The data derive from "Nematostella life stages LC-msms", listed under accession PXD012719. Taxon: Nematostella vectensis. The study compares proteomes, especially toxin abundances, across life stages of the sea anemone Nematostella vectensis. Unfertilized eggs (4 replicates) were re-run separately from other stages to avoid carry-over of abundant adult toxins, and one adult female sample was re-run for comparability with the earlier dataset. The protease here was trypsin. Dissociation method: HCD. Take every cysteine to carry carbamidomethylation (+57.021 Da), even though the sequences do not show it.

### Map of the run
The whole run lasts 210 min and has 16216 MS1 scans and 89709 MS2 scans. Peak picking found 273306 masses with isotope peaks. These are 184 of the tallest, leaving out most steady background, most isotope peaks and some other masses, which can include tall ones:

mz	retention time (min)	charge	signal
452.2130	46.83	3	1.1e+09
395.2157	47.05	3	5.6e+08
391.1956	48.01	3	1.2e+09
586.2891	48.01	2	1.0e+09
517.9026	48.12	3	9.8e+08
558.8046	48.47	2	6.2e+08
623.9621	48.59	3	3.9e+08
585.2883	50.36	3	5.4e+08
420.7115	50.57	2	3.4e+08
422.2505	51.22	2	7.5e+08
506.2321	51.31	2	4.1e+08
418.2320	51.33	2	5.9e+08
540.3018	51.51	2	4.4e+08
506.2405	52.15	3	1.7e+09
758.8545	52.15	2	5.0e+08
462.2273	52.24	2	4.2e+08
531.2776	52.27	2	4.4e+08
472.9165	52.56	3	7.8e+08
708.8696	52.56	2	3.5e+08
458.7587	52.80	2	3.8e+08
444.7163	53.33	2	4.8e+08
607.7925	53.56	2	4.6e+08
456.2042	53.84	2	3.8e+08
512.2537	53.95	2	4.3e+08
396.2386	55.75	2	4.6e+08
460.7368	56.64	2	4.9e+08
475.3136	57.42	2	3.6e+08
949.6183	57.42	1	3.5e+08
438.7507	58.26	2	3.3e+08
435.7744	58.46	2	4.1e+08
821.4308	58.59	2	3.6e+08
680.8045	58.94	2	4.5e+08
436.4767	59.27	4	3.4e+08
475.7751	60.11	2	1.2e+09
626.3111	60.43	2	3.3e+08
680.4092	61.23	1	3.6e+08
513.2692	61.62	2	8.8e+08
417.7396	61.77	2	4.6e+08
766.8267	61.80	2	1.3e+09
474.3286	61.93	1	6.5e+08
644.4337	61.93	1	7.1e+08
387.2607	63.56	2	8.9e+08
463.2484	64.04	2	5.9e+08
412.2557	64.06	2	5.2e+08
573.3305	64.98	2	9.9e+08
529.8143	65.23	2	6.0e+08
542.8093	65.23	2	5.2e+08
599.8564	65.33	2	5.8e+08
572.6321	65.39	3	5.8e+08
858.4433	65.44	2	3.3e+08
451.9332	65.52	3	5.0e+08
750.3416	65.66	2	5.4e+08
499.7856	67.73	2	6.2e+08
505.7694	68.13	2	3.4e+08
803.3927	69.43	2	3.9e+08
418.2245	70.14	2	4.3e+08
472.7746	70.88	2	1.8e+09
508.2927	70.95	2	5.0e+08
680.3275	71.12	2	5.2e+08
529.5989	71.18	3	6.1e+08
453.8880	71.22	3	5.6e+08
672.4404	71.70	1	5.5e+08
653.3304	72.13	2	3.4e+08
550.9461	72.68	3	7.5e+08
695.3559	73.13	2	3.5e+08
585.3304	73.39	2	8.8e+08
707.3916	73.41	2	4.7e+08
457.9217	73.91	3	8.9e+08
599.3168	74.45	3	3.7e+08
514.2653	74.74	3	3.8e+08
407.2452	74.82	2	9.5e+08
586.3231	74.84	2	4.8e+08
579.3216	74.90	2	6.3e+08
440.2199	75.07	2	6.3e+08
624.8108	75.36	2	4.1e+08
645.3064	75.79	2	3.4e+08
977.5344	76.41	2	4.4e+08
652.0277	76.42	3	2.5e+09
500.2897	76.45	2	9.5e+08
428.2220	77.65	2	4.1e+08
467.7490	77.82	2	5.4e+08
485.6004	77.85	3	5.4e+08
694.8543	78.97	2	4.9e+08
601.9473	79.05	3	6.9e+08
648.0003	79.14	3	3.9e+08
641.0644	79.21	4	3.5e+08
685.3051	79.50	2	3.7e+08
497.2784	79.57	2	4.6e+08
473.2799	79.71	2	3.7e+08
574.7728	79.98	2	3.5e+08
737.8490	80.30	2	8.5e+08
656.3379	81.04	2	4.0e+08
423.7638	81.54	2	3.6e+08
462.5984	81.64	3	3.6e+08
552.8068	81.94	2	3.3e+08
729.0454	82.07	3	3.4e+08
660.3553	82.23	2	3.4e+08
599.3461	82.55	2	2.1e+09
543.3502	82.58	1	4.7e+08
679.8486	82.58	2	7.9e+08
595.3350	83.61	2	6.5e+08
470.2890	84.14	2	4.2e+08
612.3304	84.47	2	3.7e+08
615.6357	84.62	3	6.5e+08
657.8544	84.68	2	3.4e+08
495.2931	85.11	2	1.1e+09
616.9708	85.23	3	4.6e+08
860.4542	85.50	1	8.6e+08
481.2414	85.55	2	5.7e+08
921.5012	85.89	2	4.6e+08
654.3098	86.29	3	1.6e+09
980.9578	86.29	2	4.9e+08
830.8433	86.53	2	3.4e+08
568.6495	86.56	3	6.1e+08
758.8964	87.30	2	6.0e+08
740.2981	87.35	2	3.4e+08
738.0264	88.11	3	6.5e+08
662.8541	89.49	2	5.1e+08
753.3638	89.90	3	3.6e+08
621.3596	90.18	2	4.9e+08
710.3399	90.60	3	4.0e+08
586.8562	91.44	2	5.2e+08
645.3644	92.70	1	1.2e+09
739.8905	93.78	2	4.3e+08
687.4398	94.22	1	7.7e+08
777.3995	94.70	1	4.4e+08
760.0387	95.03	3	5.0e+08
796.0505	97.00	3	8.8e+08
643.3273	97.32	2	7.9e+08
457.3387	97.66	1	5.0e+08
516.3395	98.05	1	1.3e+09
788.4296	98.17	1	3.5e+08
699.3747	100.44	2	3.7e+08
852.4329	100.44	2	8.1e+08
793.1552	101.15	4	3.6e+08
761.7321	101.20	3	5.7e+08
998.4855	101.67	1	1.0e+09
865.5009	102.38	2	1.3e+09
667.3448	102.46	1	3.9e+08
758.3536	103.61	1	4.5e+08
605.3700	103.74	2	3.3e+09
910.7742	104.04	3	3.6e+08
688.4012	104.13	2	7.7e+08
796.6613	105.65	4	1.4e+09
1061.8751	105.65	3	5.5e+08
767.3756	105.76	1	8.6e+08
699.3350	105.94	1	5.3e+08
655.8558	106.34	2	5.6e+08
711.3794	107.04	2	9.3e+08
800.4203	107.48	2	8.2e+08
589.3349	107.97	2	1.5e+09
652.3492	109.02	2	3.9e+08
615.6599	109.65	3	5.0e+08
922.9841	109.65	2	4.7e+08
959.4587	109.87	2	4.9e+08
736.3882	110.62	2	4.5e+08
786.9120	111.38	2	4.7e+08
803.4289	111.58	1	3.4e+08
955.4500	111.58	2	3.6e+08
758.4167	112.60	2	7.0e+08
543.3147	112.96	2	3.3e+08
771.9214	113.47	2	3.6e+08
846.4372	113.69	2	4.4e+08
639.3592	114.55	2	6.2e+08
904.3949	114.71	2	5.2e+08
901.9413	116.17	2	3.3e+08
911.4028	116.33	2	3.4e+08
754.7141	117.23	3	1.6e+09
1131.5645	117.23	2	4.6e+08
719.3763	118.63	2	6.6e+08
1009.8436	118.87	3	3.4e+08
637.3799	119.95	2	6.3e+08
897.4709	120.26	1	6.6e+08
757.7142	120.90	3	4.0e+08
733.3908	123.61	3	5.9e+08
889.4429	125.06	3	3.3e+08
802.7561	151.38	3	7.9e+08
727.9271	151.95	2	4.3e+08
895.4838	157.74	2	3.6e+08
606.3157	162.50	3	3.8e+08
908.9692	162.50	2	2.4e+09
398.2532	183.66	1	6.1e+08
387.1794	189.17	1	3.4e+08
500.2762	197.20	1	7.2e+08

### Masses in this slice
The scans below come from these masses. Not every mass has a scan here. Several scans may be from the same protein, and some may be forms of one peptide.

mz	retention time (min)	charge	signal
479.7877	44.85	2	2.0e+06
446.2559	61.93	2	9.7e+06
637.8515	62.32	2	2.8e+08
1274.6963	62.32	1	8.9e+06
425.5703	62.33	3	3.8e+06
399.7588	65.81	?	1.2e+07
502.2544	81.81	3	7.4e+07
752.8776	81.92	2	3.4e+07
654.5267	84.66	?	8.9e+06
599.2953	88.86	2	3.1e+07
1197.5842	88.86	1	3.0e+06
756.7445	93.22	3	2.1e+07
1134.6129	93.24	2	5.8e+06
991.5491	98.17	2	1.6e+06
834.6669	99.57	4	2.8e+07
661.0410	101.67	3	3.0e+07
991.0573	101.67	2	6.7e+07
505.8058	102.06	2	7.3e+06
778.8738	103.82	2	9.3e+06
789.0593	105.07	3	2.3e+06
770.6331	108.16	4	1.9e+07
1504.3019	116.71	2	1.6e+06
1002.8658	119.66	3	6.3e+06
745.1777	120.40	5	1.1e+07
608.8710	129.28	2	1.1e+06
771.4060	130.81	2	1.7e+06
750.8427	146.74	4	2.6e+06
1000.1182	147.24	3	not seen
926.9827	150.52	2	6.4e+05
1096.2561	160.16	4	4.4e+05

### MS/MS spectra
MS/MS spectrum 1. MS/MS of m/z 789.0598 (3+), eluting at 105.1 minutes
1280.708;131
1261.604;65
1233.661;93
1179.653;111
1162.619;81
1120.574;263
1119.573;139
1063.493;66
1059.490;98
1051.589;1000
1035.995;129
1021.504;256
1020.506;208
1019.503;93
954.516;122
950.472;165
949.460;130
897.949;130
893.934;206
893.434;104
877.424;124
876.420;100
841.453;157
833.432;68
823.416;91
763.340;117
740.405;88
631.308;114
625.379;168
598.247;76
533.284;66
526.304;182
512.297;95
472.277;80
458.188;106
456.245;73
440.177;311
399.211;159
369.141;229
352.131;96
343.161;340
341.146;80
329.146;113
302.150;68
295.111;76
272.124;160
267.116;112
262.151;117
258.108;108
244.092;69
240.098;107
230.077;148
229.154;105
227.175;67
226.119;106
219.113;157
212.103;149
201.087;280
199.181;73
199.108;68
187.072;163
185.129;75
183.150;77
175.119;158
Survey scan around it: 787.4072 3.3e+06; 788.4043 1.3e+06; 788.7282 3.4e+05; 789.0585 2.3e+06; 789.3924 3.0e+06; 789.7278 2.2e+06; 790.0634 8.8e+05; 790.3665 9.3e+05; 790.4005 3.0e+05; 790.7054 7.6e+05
First choice: EGAEAIEAENATQPLTDLLHSR
P(correct): 99%
Fragment ions:
175.119: y1
185.129: internal-AI
187.072: b2
199.181: internal-LL-CO
201.087: internal-AE
226.119: internal-QP
227.175: internal-LL
240.098: b3-H2O
244.092: internal-EN
258.108: b3
262.151: y2
272.124: internal-AEA
329.146: internal-GAEA
369.141: b4-H2O
399.211: y3
440.177: b5-H2O
458.188: b5
512.297: y4
526.304: y9++
625.379: y5
740.405: y6
833.432: y15++
841.453: y7
897.949: y16++
1051.589: y9
1162.619: y10-NH3
1179.653: y10
1280.708: y11

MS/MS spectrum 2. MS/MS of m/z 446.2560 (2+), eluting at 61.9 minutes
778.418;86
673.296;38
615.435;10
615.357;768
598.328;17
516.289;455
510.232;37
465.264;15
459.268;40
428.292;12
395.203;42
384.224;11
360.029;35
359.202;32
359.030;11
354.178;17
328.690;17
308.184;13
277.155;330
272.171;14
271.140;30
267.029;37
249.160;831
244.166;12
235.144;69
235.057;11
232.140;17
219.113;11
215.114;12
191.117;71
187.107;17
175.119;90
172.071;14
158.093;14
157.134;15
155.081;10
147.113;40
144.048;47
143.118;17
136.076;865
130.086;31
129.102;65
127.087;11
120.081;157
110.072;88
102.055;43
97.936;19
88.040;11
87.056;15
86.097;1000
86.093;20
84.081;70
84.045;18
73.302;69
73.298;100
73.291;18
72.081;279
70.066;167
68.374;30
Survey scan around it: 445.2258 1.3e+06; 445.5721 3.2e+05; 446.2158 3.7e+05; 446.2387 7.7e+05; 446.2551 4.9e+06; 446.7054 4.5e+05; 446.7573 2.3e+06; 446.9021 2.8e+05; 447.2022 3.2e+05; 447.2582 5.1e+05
First choice: LYVGNLGR
P(correct): 99%
Fragment ions:
72.081: imm(V)
86.097: imm(L/I)
87.056: imm(N)
136.076: imm(Y)
158.093: y1-NH3
172.071: internal-GN
175.119: y1
215.114: y2-NH3
232.140: y2
249.160: a2
271.140: internal-VGN
277.155: b2
308.184: y6++
384.224: internal-VGNL
459.268: y4
516.289: y5
598.328: y6-NH3
615.357: y6
778.418: y7

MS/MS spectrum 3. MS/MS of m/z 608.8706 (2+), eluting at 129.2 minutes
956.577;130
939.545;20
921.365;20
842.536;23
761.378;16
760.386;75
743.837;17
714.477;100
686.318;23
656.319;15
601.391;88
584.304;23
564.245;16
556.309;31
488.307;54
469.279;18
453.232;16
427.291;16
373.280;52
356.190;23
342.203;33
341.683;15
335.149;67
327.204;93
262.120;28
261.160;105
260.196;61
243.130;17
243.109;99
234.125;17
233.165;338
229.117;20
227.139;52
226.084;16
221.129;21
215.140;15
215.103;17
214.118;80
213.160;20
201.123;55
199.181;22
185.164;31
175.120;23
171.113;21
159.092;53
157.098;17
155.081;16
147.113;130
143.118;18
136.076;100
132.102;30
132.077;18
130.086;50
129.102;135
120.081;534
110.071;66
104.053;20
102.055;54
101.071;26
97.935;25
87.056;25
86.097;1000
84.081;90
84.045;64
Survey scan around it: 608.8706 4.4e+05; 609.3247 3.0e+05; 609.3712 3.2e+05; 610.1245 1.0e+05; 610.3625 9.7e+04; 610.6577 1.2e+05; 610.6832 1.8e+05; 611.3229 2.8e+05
First choice: LFNQLLDILK
P(correct): 99%
Fragment ions:
84.045: imm(Q-NH3)
84.081: imm(K-NH3)
86.097: imm(L/I)
87.056: imm(N)
101.071: imm(Q)
120.081: imm(F)
129.102: y1-H2O
130.086: y1-NH3
147.113: y1
201.123: internal-LD-CO
229.117: internal-LD
233.165: a2
234.125: internal-FN-CO
243.109: internal-NQ
260.196: y2
261.160: b2
262.120: internal-FN
342.203: internal-LLD
356.190: internal-NQL
373.280: y3
469.279: internal-NQLL
488.307: y4
601.391: y5
714.477: y6
842.536: y7
956.577: y8

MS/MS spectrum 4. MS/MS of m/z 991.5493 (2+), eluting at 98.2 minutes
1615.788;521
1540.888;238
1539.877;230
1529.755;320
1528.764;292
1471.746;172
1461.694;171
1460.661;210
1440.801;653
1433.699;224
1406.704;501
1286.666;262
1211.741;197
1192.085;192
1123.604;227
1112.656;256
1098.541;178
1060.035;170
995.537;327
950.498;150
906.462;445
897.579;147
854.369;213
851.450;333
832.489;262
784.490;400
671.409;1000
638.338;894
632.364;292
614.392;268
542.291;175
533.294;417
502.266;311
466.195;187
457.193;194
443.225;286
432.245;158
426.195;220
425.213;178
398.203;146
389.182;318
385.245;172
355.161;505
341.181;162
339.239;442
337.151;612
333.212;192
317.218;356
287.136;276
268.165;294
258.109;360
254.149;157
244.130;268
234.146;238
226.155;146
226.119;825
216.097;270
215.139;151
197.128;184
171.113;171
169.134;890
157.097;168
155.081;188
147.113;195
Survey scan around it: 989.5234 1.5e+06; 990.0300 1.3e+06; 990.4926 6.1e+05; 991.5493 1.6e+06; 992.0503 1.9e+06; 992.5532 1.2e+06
First choice: GVSQAVN[Deamidated]NVNTIIGPALVSK
P(correct): 50%
Could also be: GVSQAVNN[Deamidated]VNTIIGPALVSK, probability 45%
The fragments leave the site open.
Fragment ions under the best match:
147.113: y1
157.097: b2
226.119: b3-H2O
234.146: y2
244.130: b3
268.165: internal-IGP
287.136: internal-SQA
333.212: y3
355.161: b4-NH3
385.245: internal-TIIG
425.213: b5-H2O
426.195: b5-NH3
443.225: b5
542.291: b6
614.392: y6
671.409: y7
784.490: y8
897.579: y9
1112.656: y11
1211.741: y12
1440.801: y14
1539.877: y15
1540.888: y15 isotope

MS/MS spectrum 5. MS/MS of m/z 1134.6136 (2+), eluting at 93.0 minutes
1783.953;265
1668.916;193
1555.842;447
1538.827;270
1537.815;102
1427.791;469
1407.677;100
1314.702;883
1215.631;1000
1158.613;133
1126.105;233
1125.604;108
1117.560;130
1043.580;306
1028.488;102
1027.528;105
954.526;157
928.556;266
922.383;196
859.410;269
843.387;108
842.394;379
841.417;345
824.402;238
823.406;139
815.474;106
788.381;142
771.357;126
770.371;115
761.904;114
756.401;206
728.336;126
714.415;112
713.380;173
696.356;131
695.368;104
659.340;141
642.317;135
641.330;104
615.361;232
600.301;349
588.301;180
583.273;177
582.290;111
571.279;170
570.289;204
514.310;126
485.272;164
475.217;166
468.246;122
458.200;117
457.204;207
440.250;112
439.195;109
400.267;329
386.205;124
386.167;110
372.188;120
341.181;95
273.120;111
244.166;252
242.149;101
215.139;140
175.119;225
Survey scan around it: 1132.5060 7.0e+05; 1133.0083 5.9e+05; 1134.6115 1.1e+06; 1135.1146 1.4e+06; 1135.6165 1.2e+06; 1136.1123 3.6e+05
First choice: LTGNVDIQIVGDDLTVTNPKR
P(correct): 99%
Fragment ions:
175.119: y1
215.139: b2
242.149: internal-IQ
244.166: a3
273.120: internal-TGN
372.188: internal-TGNV
386.167: internal-GNVD
386.205: b4
400.267: y3
468.246: b5-NH3
485.272: b5
514.310: y4
582.290: b6-H2O
583.273: b6-NH3
600.301: b6
615.361: y5
695.368: b7-H2O
696.356: b7-NH3
713.380: b7
815.474: y7
928.556: y8
954.526: b9
1043.580: y9
1125.604: p-H2O++
1126.105: p-NH3++
1158.613: y10
1215.631: y11
1314.702: y12
1427.791: y13
1538.827: y14-NH3
1555.842: y14
1668.916: y15
1783.953: y16

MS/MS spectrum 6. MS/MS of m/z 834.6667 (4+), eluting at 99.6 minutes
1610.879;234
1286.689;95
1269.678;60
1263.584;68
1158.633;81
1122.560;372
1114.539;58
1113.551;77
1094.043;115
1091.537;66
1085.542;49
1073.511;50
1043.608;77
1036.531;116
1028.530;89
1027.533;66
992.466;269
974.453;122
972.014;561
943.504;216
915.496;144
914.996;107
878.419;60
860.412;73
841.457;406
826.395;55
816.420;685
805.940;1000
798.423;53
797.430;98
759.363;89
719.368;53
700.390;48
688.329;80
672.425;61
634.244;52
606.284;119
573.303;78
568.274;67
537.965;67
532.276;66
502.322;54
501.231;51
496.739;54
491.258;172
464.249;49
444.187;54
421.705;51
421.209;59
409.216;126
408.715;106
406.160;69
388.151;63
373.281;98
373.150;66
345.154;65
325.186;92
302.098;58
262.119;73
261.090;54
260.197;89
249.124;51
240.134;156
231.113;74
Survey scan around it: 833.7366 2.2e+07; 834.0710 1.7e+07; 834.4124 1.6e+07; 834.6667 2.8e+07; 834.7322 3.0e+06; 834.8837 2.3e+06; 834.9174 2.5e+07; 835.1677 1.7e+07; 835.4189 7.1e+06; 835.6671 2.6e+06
First choice: EKYGIDATNVGDEGGFAPNIQDNKEGLELLK with an M+1 precursor
P(correct): 99%
Fragment ions:
240.134: b2-H2O
260.197: y2
262.119: internal-GGF
302.098: internal-GDE
325.186: internal-PNI
373.281: y3
421.209: b3
496.739: b9++
502.322: y4
568.274: internal-PNIQD
573.303: b5-H2O
672.425: y6
688.329: b6-H2O
700.390: y12++
759.363: b7-H2O
797.430: y14-NH3++
805.940: y14++
841.457: y15++
860.412: b8-H2O
878.419: b8
914.996: y16++
915.496: y16++ isotope
943.504: y17++
972.014: y18++
974.453: b9-H2O
992.466: b9
1027.533: y19-H2O++
1036.531: y19++
1043.608: y9
1073.511: b10-H2O
1085.542: y20-NH3++
1091.537: b10
1094.043: y20++
1113.551: y21-H2O++
1122.560: y21++
1158.633: y10
1263.584: b12
1269.678: y11-NH3
1286.689: y11
1610.879: y14

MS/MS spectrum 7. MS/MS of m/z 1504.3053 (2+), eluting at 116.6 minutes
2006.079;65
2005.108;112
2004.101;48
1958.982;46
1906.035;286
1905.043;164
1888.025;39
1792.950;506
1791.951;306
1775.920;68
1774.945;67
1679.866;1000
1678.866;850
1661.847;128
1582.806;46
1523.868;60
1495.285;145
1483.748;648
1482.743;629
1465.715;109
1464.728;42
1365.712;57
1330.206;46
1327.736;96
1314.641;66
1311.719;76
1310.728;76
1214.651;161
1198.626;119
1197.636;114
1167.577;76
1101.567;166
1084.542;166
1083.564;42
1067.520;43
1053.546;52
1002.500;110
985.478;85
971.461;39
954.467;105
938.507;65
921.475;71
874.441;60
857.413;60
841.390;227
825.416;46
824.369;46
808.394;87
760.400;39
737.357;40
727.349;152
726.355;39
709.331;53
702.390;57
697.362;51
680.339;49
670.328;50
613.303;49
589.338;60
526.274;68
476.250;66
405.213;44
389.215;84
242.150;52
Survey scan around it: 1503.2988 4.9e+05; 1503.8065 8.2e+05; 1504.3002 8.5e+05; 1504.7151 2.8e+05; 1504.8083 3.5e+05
First choice: YIAGLAGNNQVILPVPAFNVINGGSHAGNK with an M+2 precursor
P(correct): 98%
Fragment ions:
242.150: internal-IAG
389.215: y4
405.213: b4
526.274: y5
589.338: b6
613.303: y6
670.328: y7
709.331: y8-H2O
727.349: y8
760.400: b8
824.369: y9-NH3
841.390: y9
857.413: b9-NH3
874.441: b9
954.467: y10
985.478: b10-NH3
1002.500: b10
1053.546: y11
1083.564: b11-H2O
1084.542: b11-NH3
1101.567: b11
1167.577: y12
1197.636: b12-NH3
1214.651: b12
1314.641: y13
1327.736: b13
1464.728: y15-H2O
1465.715: y15-NH3
1482.743: y15
1483.748: y15 isotope
1523.868: b15
1661.847: y17-NH3
1678.866: y17
1679.866: y17 isotope
1791.951: y18
1792.950: y18 isotope
1888.025: y19-NH3
1905.043: y19
1906.035: y19 isotope
2004.101: y20
2005.108: y20 isotope

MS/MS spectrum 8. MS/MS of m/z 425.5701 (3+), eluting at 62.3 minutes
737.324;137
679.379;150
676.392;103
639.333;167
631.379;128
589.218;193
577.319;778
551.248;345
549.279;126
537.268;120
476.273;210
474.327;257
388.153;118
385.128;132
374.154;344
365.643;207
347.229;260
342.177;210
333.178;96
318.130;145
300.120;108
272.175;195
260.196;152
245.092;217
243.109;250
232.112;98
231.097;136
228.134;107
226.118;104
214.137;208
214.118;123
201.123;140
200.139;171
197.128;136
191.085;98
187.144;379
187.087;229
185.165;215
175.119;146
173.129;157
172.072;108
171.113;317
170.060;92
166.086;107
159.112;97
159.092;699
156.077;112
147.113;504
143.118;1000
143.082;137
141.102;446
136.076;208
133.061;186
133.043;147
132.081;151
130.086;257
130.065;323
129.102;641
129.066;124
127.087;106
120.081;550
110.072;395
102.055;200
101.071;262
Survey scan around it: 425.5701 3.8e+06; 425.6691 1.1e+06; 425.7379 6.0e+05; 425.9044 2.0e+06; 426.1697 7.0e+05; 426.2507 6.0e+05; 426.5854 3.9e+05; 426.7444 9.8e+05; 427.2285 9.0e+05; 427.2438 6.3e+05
First choice: VNQIGSVTESIK
P(correct): 99%
Fragment ions:
101.071: imm(Q)
102.055: imm(E)
129.102: y1-H2O
130.086: y1-NH3
147.113: y1
214.118: b2
260.196: y2
342.177: b3
347.229: y3
476.273: y4
577.319: y5
676.392: y6

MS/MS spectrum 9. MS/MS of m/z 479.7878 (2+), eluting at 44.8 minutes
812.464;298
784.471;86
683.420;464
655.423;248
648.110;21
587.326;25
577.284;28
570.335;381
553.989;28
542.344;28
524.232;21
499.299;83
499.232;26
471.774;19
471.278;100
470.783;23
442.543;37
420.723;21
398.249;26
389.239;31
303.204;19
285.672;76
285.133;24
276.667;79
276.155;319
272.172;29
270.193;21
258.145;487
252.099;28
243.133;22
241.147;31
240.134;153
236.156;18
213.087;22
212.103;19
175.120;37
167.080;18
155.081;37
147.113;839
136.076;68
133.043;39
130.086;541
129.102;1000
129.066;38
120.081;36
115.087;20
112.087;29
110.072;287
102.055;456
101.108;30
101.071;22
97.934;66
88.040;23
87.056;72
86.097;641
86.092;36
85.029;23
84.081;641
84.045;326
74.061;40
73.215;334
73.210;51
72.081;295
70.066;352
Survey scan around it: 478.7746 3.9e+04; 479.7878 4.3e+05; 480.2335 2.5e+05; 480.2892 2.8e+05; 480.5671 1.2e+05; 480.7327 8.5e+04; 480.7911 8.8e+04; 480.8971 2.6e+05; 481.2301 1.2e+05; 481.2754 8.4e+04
First choice: RIQTAIEK
P(correct): 99%
Fragment ions:
74.061: imm(T)
84.045: imm(E-H2O)
84.081: imm(K-NH3)
86.097: imm(L/I)
101.071: imm(Q)
101.108: imm(K)
102.055: imm(E)
112.087: imm(R-NH3)
129.102: y1-H2O
130.086: y1-NH3
147.113: y1
241.147: b4-H2O++
243.133: internal-IE
258.145: y2-H2O
270.193: b2
276.155: y2
276.667: b5-H2O++
285.672: b5++
389.239: y3
398.249: b3
470.783: p-H2O++
471.278: p-NH3++
499.299: b4
542.344: a5
570.335: b5
655.423: a6
683.420: b6
784.471: a7
812.464: b7

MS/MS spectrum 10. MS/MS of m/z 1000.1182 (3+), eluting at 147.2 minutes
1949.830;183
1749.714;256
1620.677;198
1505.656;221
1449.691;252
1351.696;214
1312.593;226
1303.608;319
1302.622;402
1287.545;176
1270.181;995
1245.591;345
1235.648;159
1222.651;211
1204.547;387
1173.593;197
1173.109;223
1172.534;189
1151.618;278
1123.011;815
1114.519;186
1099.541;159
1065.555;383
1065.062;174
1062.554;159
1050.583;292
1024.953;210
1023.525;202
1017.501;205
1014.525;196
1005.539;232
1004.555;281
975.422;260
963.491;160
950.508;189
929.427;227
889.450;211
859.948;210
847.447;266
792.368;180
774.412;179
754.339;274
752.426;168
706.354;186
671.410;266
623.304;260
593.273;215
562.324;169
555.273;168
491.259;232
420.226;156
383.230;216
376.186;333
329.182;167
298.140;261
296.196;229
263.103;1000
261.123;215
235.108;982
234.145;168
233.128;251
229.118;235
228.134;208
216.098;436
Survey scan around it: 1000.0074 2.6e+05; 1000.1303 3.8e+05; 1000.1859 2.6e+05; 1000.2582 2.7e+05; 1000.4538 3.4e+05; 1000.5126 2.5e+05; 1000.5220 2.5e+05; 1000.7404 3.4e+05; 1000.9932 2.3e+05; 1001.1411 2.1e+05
First choice: DFISQYPVVSIEDAFDQDHWDAWSK
P(correct): 99%
Fragment ions:
234.145: y2
235.108: a2
263.103: b2
296.196: internal-PVV
329.182: internal-ISQ
376.186: b3
383.230: internal-PVVS
420.226: y3
491.259: y4
754.339: b6
792.368: y6
929.427: y7
975.422: y16++
1024.953: y17++
1114.519: y19-NH3++
1123.011: y19++
1204.547: y20++
1287.545: y10
1505.656: y12
1620.677: y13
1749.714: y14
1949.830: y16

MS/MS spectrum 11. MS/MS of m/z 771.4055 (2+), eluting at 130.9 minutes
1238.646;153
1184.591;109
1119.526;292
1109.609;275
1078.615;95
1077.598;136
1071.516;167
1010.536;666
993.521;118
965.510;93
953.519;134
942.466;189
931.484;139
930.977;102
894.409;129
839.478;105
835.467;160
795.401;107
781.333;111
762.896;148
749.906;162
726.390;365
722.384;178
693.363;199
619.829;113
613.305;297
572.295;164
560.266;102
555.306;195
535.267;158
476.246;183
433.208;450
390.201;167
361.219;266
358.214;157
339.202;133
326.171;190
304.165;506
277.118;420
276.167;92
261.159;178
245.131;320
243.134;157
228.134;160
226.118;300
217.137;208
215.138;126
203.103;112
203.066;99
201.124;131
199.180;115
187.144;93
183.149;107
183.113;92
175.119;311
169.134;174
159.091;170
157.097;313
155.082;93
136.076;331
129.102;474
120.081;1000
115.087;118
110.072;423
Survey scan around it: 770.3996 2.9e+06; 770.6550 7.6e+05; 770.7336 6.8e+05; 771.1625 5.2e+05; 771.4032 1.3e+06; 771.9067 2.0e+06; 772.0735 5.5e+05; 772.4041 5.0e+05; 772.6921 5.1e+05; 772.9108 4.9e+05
First choice: LMLLEFSQYLER
P(correct): 99%
Fragment ions:
120.081: imm(F)
136.076: imm(Y)
175.119: y1
217.137: a2
245.131: b2
304.165: y2
358.214: b3
390.201: internal-LEF
762.896: p-NH3++
795.401: y6
942.466: y7
1071.516: y8
1184.591: y9
1238.646: b10

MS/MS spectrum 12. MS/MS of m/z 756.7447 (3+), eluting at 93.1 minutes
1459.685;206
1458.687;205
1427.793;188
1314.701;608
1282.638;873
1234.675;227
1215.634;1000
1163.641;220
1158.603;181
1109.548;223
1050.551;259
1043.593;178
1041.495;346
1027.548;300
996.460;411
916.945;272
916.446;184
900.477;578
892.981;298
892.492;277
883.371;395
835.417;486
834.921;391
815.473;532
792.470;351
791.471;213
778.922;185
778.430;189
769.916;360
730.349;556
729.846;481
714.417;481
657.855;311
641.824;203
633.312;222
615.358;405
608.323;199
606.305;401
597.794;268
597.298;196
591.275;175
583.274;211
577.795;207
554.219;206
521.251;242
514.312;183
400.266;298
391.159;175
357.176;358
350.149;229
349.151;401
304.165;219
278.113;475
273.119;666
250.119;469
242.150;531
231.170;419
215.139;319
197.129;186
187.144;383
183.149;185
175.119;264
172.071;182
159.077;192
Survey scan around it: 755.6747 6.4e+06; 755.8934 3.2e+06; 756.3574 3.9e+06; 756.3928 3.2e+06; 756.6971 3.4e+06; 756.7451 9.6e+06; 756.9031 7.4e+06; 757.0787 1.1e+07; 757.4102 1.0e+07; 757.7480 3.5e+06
Same neutral mass as scan 5, in a different charge state and at about the same time. Recurring here: scan 5's y4, y5, y7, y9, y10, y11, y12 and y13.
First choice: LTGNVDIQIVGDDLTVTNPKR
P(correct): 99%
Fragment ions:
175.119: y1
187.144: a2
197.129: b2-H2O
215.139: b2
273.119: internal-TGN
357.176: internal-DIQ
400.266: y3
514.312: y4
583.274: b6-NH3
608.323: y11++
615.358: y5
657.855: y12++
714.417: y6
769.916: y14-NH3++
778.430: y14++
815.473: y7
892.492: y16++
1027.548: y19++
1043.593: y9
1158.603: y10
1215.634: y11
1314.701: y12
1427.793: y13

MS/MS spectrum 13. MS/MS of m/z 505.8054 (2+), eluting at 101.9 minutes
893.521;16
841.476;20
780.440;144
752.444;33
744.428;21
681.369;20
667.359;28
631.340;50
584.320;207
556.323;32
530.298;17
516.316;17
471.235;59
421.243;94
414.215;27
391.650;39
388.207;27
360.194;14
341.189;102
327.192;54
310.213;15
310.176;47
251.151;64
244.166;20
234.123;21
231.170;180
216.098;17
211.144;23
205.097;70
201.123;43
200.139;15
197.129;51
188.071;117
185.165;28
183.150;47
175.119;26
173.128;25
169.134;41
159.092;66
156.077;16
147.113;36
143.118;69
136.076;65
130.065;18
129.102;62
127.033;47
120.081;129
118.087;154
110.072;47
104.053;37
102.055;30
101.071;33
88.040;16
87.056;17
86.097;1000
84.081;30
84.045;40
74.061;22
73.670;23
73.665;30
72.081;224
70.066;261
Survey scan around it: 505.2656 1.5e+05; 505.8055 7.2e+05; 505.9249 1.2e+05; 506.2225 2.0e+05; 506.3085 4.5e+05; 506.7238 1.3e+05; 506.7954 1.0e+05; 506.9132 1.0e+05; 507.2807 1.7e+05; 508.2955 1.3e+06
First choice: IHYGLPVLV
P(correct): 99%
Fragment ions:
70.066: imm(P)
72.081: imm(V)
86.097: imm(L/I)
110.072: imm(H)
118.087: y1
136.076: imm(Y)
169.134: internal-PV-CO
183.150: internal-LP-CO
197.129: internal-PV
211.144: internal-LP
231.170: y2
251.151: b2
310.213: internal-LPV
341.189: b6++
414.215: b3
471.235: b4
556.323: a5
584.320: b5
681.369: b6
752.444: a7
780.440: b7
893.521: b8

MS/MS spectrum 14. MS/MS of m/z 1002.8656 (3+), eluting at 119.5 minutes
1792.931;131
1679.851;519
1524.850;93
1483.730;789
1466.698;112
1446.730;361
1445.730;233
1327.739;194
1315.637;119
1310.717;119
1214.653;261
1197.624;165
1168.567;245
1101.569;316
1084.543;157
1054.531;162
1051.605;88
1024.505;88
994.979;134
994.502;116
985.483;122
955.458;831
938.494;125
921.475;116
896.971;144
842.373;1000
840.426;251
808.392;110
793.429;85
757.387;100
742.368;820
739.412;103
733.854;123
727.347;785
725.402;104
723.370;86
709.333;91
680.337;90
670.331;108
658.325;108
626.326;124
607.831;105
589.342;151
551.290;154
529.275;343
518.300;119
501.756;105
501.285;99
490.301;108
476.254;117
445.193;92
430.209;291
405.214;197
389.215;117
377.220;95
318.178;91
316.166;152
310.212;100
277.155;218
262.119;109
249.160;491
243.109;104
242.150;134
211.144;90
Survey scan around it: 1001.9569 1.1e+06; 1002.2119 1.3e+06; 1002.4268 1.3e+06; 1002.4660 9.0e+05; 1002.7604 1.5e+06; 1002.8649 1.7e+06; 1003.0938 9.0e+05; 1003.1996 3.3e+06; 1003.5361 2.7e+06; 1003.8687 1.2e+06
First choice: YIAGLAGNNQVILPVPAFNVIN[Deamidated]GGSHAGNK
P(correct): 99%
Fragment ions:
211.144: internal-LP
242.150: internal-IAG
243.109: internal-NQ
249.160: a2
262.119: internal-FN
277.155: b2
310.212: internal-LPV
316.166: internal-PAF
318.178: y3
377.220: a4
389.215: y4
405.214: b4
430.209: internal-PAFN
490.301: a5
518.300: b5
529.275: internal-PAFNV
589.342: b6
626.326: internal-PVPAFN
658.325: y13++
670.331: y7
709.333: y8-H2O
727.347: y8
733.854: y15-NH3++
742.368: y15++
840.426: y17++
842.373: y9
896.971: y18++
955.458: y10
985.483: b10-NH3
1054.531: y11
1084.543: b11-NH3
1101.569: b11
1168.567: y12
1197.624: b12-NH3
1214.653: b12
1310.717: b13-NH3
1315.637: y13
1327.739: b13
1466.698: y15-NH3
1483.730: y15
1679.851: y17
1792.931: y18

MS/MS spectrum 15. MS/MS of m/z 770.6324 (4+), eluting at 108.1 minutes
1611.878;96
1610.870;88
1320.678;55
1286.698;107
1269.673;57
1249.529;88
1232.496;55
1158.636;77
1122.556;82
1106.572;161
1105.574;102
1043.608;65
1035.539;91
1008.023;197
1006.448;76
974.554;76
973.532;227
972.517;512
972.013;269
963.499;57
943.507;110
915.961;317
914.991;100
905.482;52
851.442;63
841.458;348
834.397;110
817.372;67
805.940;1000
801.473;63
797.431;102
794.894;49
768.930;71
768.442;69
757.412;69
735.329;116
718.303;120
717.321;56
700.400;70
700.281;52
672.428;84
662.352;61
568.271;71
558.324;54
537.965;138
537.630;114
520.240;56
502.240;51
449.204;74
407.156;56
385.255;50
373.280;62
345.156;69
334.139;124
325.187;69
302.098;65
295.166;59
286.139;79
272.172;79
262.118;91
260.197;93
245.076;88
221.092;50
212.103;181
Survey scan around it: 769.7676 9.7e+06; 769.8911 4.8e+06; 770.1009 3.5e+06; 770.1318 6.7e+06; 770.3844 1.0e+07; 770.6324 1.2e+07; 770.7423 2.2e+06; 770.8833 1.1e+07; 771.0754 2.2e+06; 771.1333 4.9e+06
First choice: YGIDATNVGDEGGFAPNIQDNKEGLELLK with an M+2 precursor
P(correct): 99%
Fragment ions:
212.103: internal-PN
221.092: b2
245.076: internal-DE
260.197: y2
262.118: internal-GGF
286.139: internal-GID
302.098: internal-GDE
325.187: internal-PNI
373.280: y3
449.204: b4
520.240: b5
537.630: y14+++
537.965: y14+++ isotope
568.271: internal-PNIQD
672.428: y6
700.400: y12++
717.321: b7-H2O
718.303: b7-NH3
735.329: b7
757.412: y13++
797.431: y14-NH3++
801.473: y7
805.940: y14++
817.372: b8-NH3
834.397: b8
841.458: y15++
914.991: y16++
943.507: y17++
963.499: y18-NH3++
972.013: y18++
972.517: y18++ isotope
1006.448: b10
1043.608: y9
1122.556: y21++
1158.636: y10
1232.496: b13-NH3
1249.529: b13
1269.673: y11-NH3
1286.698: y11
1610.870: y14
1611.878: y14 isotope

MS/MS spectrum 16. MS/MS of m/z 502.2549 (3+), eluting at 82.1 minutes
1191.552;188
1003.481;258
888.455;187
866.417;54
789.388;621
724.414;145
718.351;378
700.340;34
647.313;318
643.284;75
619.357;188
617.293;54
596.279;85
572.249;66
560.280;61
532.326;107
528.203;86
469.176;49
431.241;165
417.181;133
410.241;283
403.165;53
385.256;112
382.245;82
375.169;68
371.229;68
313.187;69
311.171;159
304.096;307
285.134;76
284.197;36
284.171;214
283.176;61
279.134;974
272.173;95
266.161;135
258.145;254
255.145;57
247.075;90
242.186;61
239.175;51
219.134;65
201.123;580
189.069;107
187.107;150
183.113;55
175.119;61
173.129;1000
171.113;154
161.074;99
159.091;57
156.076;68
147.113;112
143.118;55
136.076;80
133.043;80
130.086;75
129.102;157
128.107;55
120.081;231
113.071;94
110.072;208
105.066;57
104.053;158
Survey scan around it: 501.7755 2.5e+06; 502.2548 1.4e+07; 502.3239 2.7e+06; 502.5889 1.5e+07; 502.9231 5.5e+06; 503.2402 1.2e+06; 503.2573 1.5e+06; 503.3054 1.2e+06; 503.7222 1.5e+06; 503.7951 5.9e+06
First choice: ISIGMDVAASEFHK
P(correct): 99%
Fragment ions:
104.053: imm(M)
110.072: imm(H)
120.081: imm(F)
129.102: y1-H2O
130.086: y1-NH3
143.118: internal-IG-CO
147.113: y1
161.074: internal-GM-CO
171.113: internal-IG
173.129: a2
183.113: b2-H2O
189.069: internal-GM
201.123: b2
247.075: internal-MD
258.145: internal-SIG
266.161: y2-H2O
284.171: y2
285.134: internal-FH
304.096: internal-GMD
371.229: b4
403.165: internal-GMDV
417.181: internal-IGMD
431.241: y3
560.280: y4
596.279: y11++
617.293: b6
647.313: y5
700.340: y6-H2O
718.351: y6
789.388: y7
888.455: y8
1003.481: y9
1191.552: y11

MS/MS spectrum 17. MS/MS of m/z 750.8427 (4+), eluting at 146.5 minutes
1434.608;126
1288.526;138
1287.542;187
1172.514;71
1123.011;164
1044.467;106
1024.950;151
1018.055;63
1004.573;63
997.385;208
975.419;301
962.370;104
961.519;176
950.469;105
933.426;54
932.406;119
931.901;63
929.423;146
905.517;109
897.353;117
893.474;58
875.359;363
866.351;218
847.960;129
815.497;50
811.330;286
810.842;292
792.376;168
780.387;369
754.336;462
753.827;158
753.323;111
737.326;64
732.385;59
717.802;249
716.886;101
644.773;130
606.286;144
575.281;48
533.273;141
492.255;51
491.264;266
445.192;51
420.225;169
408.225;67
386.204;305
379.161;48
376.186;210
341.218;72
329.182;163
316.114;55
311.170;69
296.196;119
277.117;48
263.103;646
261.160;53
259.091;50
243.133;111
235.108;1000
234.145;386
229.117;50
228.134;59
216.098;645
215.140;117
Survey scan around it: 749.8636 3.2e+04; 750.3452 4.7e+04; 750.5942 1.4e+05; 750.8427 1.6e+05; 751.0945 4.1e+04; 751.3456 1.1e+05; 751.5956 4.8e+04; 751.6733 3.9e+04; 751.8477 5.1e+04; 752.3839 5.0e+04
First choice: DFISQYPVVSIEDAFDQDHWDAWSK with an M+2 precursor
P(correct): 99%
Fragment ions:
215.140: internal-IE-CO
216.098: internal-SQ
234.145: y2
235.108: a2
243.133: internal-IE
261.160: internal-FI
263.103: b2
296.196: internal-PVV
311.170: internal-ISQ-H2O
316.114: internal-EDA
329.182: internal-ISQ
376.186: b3
379.161: internal-SQY
420.225: y3
445.192: internal-SIED
491.264: y4
606.286: y5
717.802: y11++
737.326: b6-NH3
753.323: y12++
753.827: y12++ isotope
754.336: b6
792.376: y6
810.842: y13++
866.351: y14-H2O++
875.359: y14++
929.423: y7
931.901: y15++
932.406: y15++ isotope
933.426: b8-NH3
950.469: b8
975.419: y16++
1024.950: y17++
1044.467: y8
1123.011: y19++
1172.514: y9
1287.542: y10
1434.608: y11

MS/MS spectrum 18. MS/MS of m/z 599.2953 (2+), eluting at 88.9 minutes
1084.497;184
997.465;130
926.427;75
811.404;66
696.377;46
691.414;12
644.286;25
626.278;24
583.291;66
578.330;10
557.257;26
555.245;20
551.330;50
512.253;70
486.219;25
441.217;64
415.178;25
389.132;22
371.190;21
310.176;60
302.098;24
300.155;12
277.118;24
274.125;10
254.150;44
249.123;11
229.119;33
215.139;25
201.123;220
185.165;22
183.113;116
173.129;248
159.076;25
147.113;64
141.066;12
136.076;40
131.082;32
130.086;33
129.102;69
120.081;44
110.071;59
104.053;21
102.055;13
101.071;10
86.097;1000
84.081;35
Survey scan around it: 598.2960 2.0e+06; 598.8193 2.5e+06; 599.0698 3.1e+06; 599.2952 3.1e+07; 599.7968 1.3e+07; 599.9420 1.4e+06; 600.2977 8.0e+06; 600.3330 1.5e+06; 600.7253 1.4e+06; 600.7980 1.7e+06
First choice: ISADDLAAMYK
P(correct): 99%
Fragment ions:
84.081: imm(K-NH3)
86.097: imm(L/I)
104.053: imm(M)
129.102: y1-H2O
130.086: y1-NH3
131.082: internal-SA-CO
136.076: imm(Y)
141.066: internal-SA-H2O
147.113: y1
159.076: internal-SA
173.129: a2
183.113: b2-H2O
201.123: b2
229.119: internal-DL
254.150: b3-H2O
300.155: internal-DLA
302.098: internal-ADD
310.176: y2
371.190: internal-DLAA
389.132: internal-SADD
441.217: y3
512.253: y4
583.291: y5
696.377: y6
811.404: y7
926.427: y8
997.465: y9
1084.497: y10

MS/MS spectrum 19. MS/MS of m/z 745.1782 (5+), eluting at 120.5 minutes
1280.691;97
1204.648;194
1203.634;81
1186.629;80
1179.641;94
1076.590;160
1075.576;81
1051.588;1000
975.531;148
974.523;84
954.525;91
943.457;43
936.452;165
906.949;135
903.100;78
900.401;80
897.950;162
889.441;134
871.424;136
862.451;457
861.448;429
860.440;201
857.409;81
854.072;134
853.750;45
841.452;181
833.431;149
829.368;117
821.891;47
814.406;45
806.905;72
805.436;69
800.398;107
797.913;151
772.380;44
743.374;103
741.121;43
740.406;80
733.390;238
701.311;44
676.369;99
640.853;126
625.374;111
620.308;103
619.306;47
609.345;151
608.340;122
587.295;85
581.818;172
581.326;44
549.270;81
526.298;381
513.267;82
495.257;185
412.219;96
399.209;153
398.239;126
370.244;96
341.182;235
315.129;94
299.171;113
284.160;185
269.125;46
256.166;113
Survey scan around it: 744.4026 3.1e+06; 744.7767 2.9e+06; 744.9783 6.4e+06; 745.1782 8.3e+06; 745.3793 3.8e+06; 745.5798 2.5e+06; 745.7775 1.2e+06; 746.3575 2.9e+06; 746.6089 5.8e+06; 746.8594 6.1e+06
First choice: VAAGVLCELAQDKEGAEAIEAENATQPLTDLLHSR with an M+2 precursor
P(correct): 99%
Fragment ions:
299.171: b4
315.129: internal-AQD
370.244: a5
398.239: b5
399.209: y3
412.219: y7-H2O++
526.298: y9++
581.326: y10-H2O++
581.818: y10-NH3++
625.374: y5
640.853: y11++
676.369: y12++
733.390: y13++
740.406: y6
797.913: y14++
800.398: b8
806.905: b16++
833.431: y15++
841.452: y7
871.424: b17++
889.441: y16-NH3++
897.950: y16++
906.949: b18++
954.525: y8
1051.588: y9
1179.641: y10
1280.691: y11

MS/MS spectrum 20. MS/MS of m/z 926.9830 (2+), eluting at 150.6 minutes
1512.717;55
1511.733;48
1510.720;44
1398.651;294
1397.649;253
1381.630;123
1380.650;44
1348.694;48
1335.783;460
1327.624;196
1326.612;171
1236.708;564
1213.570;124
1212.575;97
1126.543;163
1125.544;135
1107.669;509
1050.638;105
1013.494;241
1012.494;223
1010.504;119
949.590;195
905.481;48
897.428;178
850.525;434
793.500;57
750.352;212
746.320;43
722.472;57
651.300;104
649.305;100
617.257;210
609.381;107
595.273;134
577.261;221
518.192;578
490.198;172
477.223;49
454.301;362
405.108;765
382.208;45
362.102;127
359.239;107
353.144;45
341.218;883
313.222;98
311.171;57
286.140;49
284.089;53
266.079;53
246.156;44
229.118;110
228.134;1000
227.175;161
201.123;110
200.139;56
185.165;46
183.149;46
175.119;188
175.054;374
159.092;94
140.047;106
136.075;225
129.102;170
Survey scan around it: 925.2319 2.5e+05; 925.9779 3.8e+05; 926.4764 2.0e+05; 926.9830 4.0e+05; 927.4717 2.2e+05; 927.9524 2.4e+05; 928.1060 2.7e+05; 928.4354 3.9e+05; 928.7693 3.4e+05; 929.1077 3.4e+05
First choice: [Carbamyl]-MDDIVEGTVGALHILAR
P(correct): 90%
Fragment ions:
175.054: b1
175.119: y1
228.134: internal-VGA
246.156: y2
286.140: internal-VEG
341.218: internal-VGAL
359.239: y3
405.108: b3
490.198: a4
518.192: b4
609.381: y5
617.257: b5
722.472: y6
793.500: y7
850.525: y8
949.590: y9
1050.638: y10
1107.669: y11
1236.708: y12
1335.783: y13
1381.630: b13

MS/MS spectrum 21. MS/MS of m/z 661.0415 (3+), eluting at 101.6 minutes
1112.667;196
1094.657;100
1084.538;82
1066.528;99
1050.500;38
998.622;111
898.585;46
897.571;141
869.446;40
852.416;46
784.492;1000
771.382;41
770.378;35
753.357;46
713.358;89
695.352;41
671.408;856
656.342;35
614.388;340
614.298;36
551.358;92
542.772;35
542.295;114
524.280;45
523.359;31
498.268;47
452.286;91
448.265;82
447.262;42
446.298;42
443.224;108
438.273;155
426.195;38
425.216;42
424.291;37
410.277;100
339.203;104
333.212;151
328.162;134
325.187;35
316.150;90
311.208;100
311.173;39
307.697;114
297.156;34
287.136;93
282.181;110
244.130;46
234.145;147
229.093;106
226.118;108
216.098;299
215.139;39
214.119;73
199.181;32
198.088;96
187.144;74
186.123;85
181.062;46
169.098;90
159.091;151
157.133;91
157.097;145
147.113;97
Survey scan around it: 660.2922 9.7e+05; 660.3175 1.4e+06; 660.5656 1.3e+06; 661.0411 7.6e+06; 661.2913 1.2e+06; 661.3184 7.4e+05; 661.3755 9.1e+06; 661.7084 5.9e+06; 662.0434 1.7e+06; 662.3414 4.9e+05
First choice: GVSQAVNNVNTIIGPALVSK
P(correct): 99%
Fragment ions:
147.113: y1
157.097: b2
169.098: internal-PA
186.123: internal-VN-CO
198.088: internal-SQ-H2O
214.119: internal-VN
215.139: y4-NH3++
216.098: internal-SQ
226.118: b3-H2O
229.093: internal-NN
234.145: y2
244.130: b3
282.181: internal-PAL
287.136: internal-SQA
307.697: y6++
328.162: internal-VNN
333.212: y3
339.203: internal-IGPA
425.216: b5-H2O
426.195: b5-NH3
443.224: b5
446.298: y4
524.280: b6-H2O
542.295: b6
614.388: y6
656.342: b7
671.408: y7
753.357: b8-NH3
770.378: b8
784.492: y8
852.416: b9-NH3
869.446: b9
897.571: y9
998.622: y10
1066.528: b11-H2O
1084.538: b11
1094.657: y11-H2O
1112.667: y11

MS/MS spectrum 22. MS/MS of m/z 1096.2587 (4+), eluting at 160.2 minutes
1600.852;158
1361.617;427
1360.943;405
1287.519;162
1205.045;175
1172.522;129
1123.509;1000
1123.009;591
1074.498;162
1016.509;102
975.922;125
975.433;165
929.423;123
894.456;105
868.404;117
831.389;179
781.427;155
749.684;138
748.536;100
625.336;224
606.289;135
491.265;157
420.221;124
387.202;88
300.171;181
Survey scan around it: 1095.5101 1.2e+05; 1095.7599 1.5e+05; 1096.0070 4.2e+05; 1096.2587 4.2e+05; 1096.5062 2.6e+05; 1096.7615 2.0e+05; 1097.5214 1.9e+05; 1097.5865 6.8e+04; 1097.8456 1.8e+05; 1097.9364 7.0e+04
First choice: WISADDLAAM[Oxidation]YKDFISQYPVVSIEDAFDQDHWDAWSK with an M+3 precursor
P(correct): 90%
Fragment ions:
300.171: b2
387.202: b3
420.221: y3
491.265: y4
606.289: y5
929.423: y7
975.433: y16++
1074.498: y18++
1123.009: y19++
1123.509: y19++ isotope
1172.522: y9
1287.519: y10

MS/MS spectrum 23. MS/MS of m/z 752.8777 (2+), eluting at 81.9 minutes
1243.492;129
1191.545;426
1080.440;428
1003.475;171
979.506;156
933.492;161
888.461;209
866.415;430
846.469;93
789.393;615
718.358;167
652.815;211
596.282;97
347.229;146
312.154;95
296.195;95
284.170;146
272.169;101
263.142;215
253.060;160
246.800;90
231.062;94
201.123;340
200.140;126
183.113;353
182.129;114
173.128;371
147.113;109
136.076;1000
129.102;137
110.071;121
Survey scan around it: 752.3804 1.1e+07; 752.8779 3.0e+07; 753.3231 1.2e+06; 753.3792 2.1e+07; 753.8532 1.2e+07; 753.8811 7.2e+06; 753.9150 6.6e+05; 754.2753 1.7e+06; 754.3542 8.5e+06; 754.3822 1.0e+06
The same neutral mass as scan 16, at another charge and at about the same time. Shared peaks include scan 16's y1, y2, y6, y7, y8, y9, y11 and y11++.
First choice: ISIGMDVAASEFHK
P(correct): 99%
Fragment ions:
110.071: imm(H)
129.102: y1-H2O
147.113: y1
173.128: a2
183.113: b2-H2O
201.123: b2
284.170: y2
296.195: b3-H2O
596.282: y11++
652.815: y12++
718.358: y6
789.393: y7
888.461: y8
1003.475: y9
1191.545: y11

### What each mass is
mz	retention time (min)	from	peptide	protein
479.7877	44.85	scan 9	RIQTAIEK	Enolase (A7S5Z0)
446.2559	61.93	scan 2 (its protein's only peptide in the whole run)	LYVGNLGR	RRM domain-containing protein (A7T1I7) (rests on one peptide)
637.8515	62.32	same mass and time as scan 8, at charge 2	VNQIGSVTESIK	Enolase (A7S5Z0)
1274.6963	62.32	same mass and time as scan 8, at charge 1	VNQIGSVTESIK	Enolase (A7S5Z0)
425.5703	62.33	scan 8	VNQIGSVTESIK	Enolase (A7S5Z0)
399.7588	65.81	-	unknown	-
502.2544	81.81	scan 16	ISIGMDVAASEFHK	Enolase (A7S5Z0)
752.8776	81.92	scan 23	ISIGMDVAASEFHK	Enolase (A7S5Z0)
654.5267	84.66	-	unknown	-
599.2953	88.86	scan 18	ISADDLAAMYK	Enolase (A7S5Z0)
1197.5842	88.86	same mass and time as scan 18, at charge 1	ISADDLAAMYK	Enolase (A7S5Z0)
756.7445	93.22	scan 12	LTGNVDIQIVGDDLTVTNPKR	Enolase (A7S5Z0)
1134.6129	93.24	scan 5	LTGNVDIQIVGDDLTVTNPKR	Enolase (A7S5Z0)
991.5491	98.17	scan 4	GVSQAVN[Deamidated]NVNTIIGPALVSK (site uncertain)	Enolase (A7S5Z0)
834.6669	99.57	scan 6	EKYGIDATNVGDEGGFAPNIQDNKEGLELLK with an M+1 precursor	Enolase (A7S5Z0)
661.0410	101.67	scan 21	GVSQAVNNVNTIIGPALVSK	Enolase (A7S5Z0)
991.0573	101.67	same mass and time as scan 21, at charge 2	GVSQAVNNVNTIIGPALVSK	Enolase (A7S5Z0)
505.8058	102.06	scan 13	IHYGLPVLV	Armadillo segment polarity protein (A7SKL9)
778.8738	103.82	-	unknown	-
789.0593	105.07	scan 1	EGAEAIEAENATQPLTDLLHSR	Armadillo segment polarity protein (A7SKL9)
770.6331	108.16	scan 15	YGIDATNVGDEGGFAPNIQDNKEGLELLK with an M+2 precursor	Enolase (A7S5Z0)
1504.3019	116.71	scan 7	YIAGLAGNNQVILPVPAFNVINGGSHAGNK with an M+2 precursor	Enolase (A7S5Z0)
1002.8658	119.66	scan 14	YIAGLAGNNQVILPVPAFNVIN[Deamidated]GGSHAGNK	Enolase (A7S5Z0)
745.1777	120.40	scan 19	VAAGVLCELAQDKEGAEAIEAENATQPLTDLLHSR with an M+2 precursor	Armadillo segment polarity protein (A7SKL9)
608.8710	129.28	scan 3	LFNQLLDILK	RNA helicase aquarius (A7SMW5)
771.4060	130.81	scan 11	LMLLEFSQYLER	RNA helicase aquarius (A7SMW5)
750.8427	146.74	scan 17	DFISQYPVVSIEDAFDQDHWDAWSK with an M+2 precursor	Enolase (A7S5Z0)
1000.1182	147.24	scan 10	DFISQYPVVSIEDAFDQDHWDAWSK	Enolase (A7S5Z0)
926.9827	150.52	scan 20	[Carbamyl]-MDDIVEGTVGALHILAR	Armadillo segment polarity protein (A7SKL9)
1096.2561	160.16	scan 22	WISADDLAAM[Oxidation]YKDFISQYPVVSIEDAFDQDHWDAWSK with an M+3 precursor	Enolase (A7S5Z0)

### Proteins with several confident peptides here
- Scans 1, 13, 19 and 20: 4 peptides of Armadillo segment polarity protein (NEMVEDRAFT_v1g121800, A7SKL9). These scans cover residues 178-186, 253-269 and 300-334 of its 442 residues.
- Scans 3 and 11: 2 peptides of RNA helicase aquarius (NEMVEDRAFT_v1g172247, A7SMW5). These scans cover residues 64-75 and 274-283 of its 1406 residues.
- Scans 4, 5, 6, 7, 8, 9, 10, 12, 14, 15, 16, 17, 18, 21, 22 and 23: 11 peptides of Enolase (NEMVEDRAFT_v1g229475, A7S5Z0). These scans cover residues 61-80, 133-162, 198-228, 240-253, 271-335 and 345-356 of its 434 residues.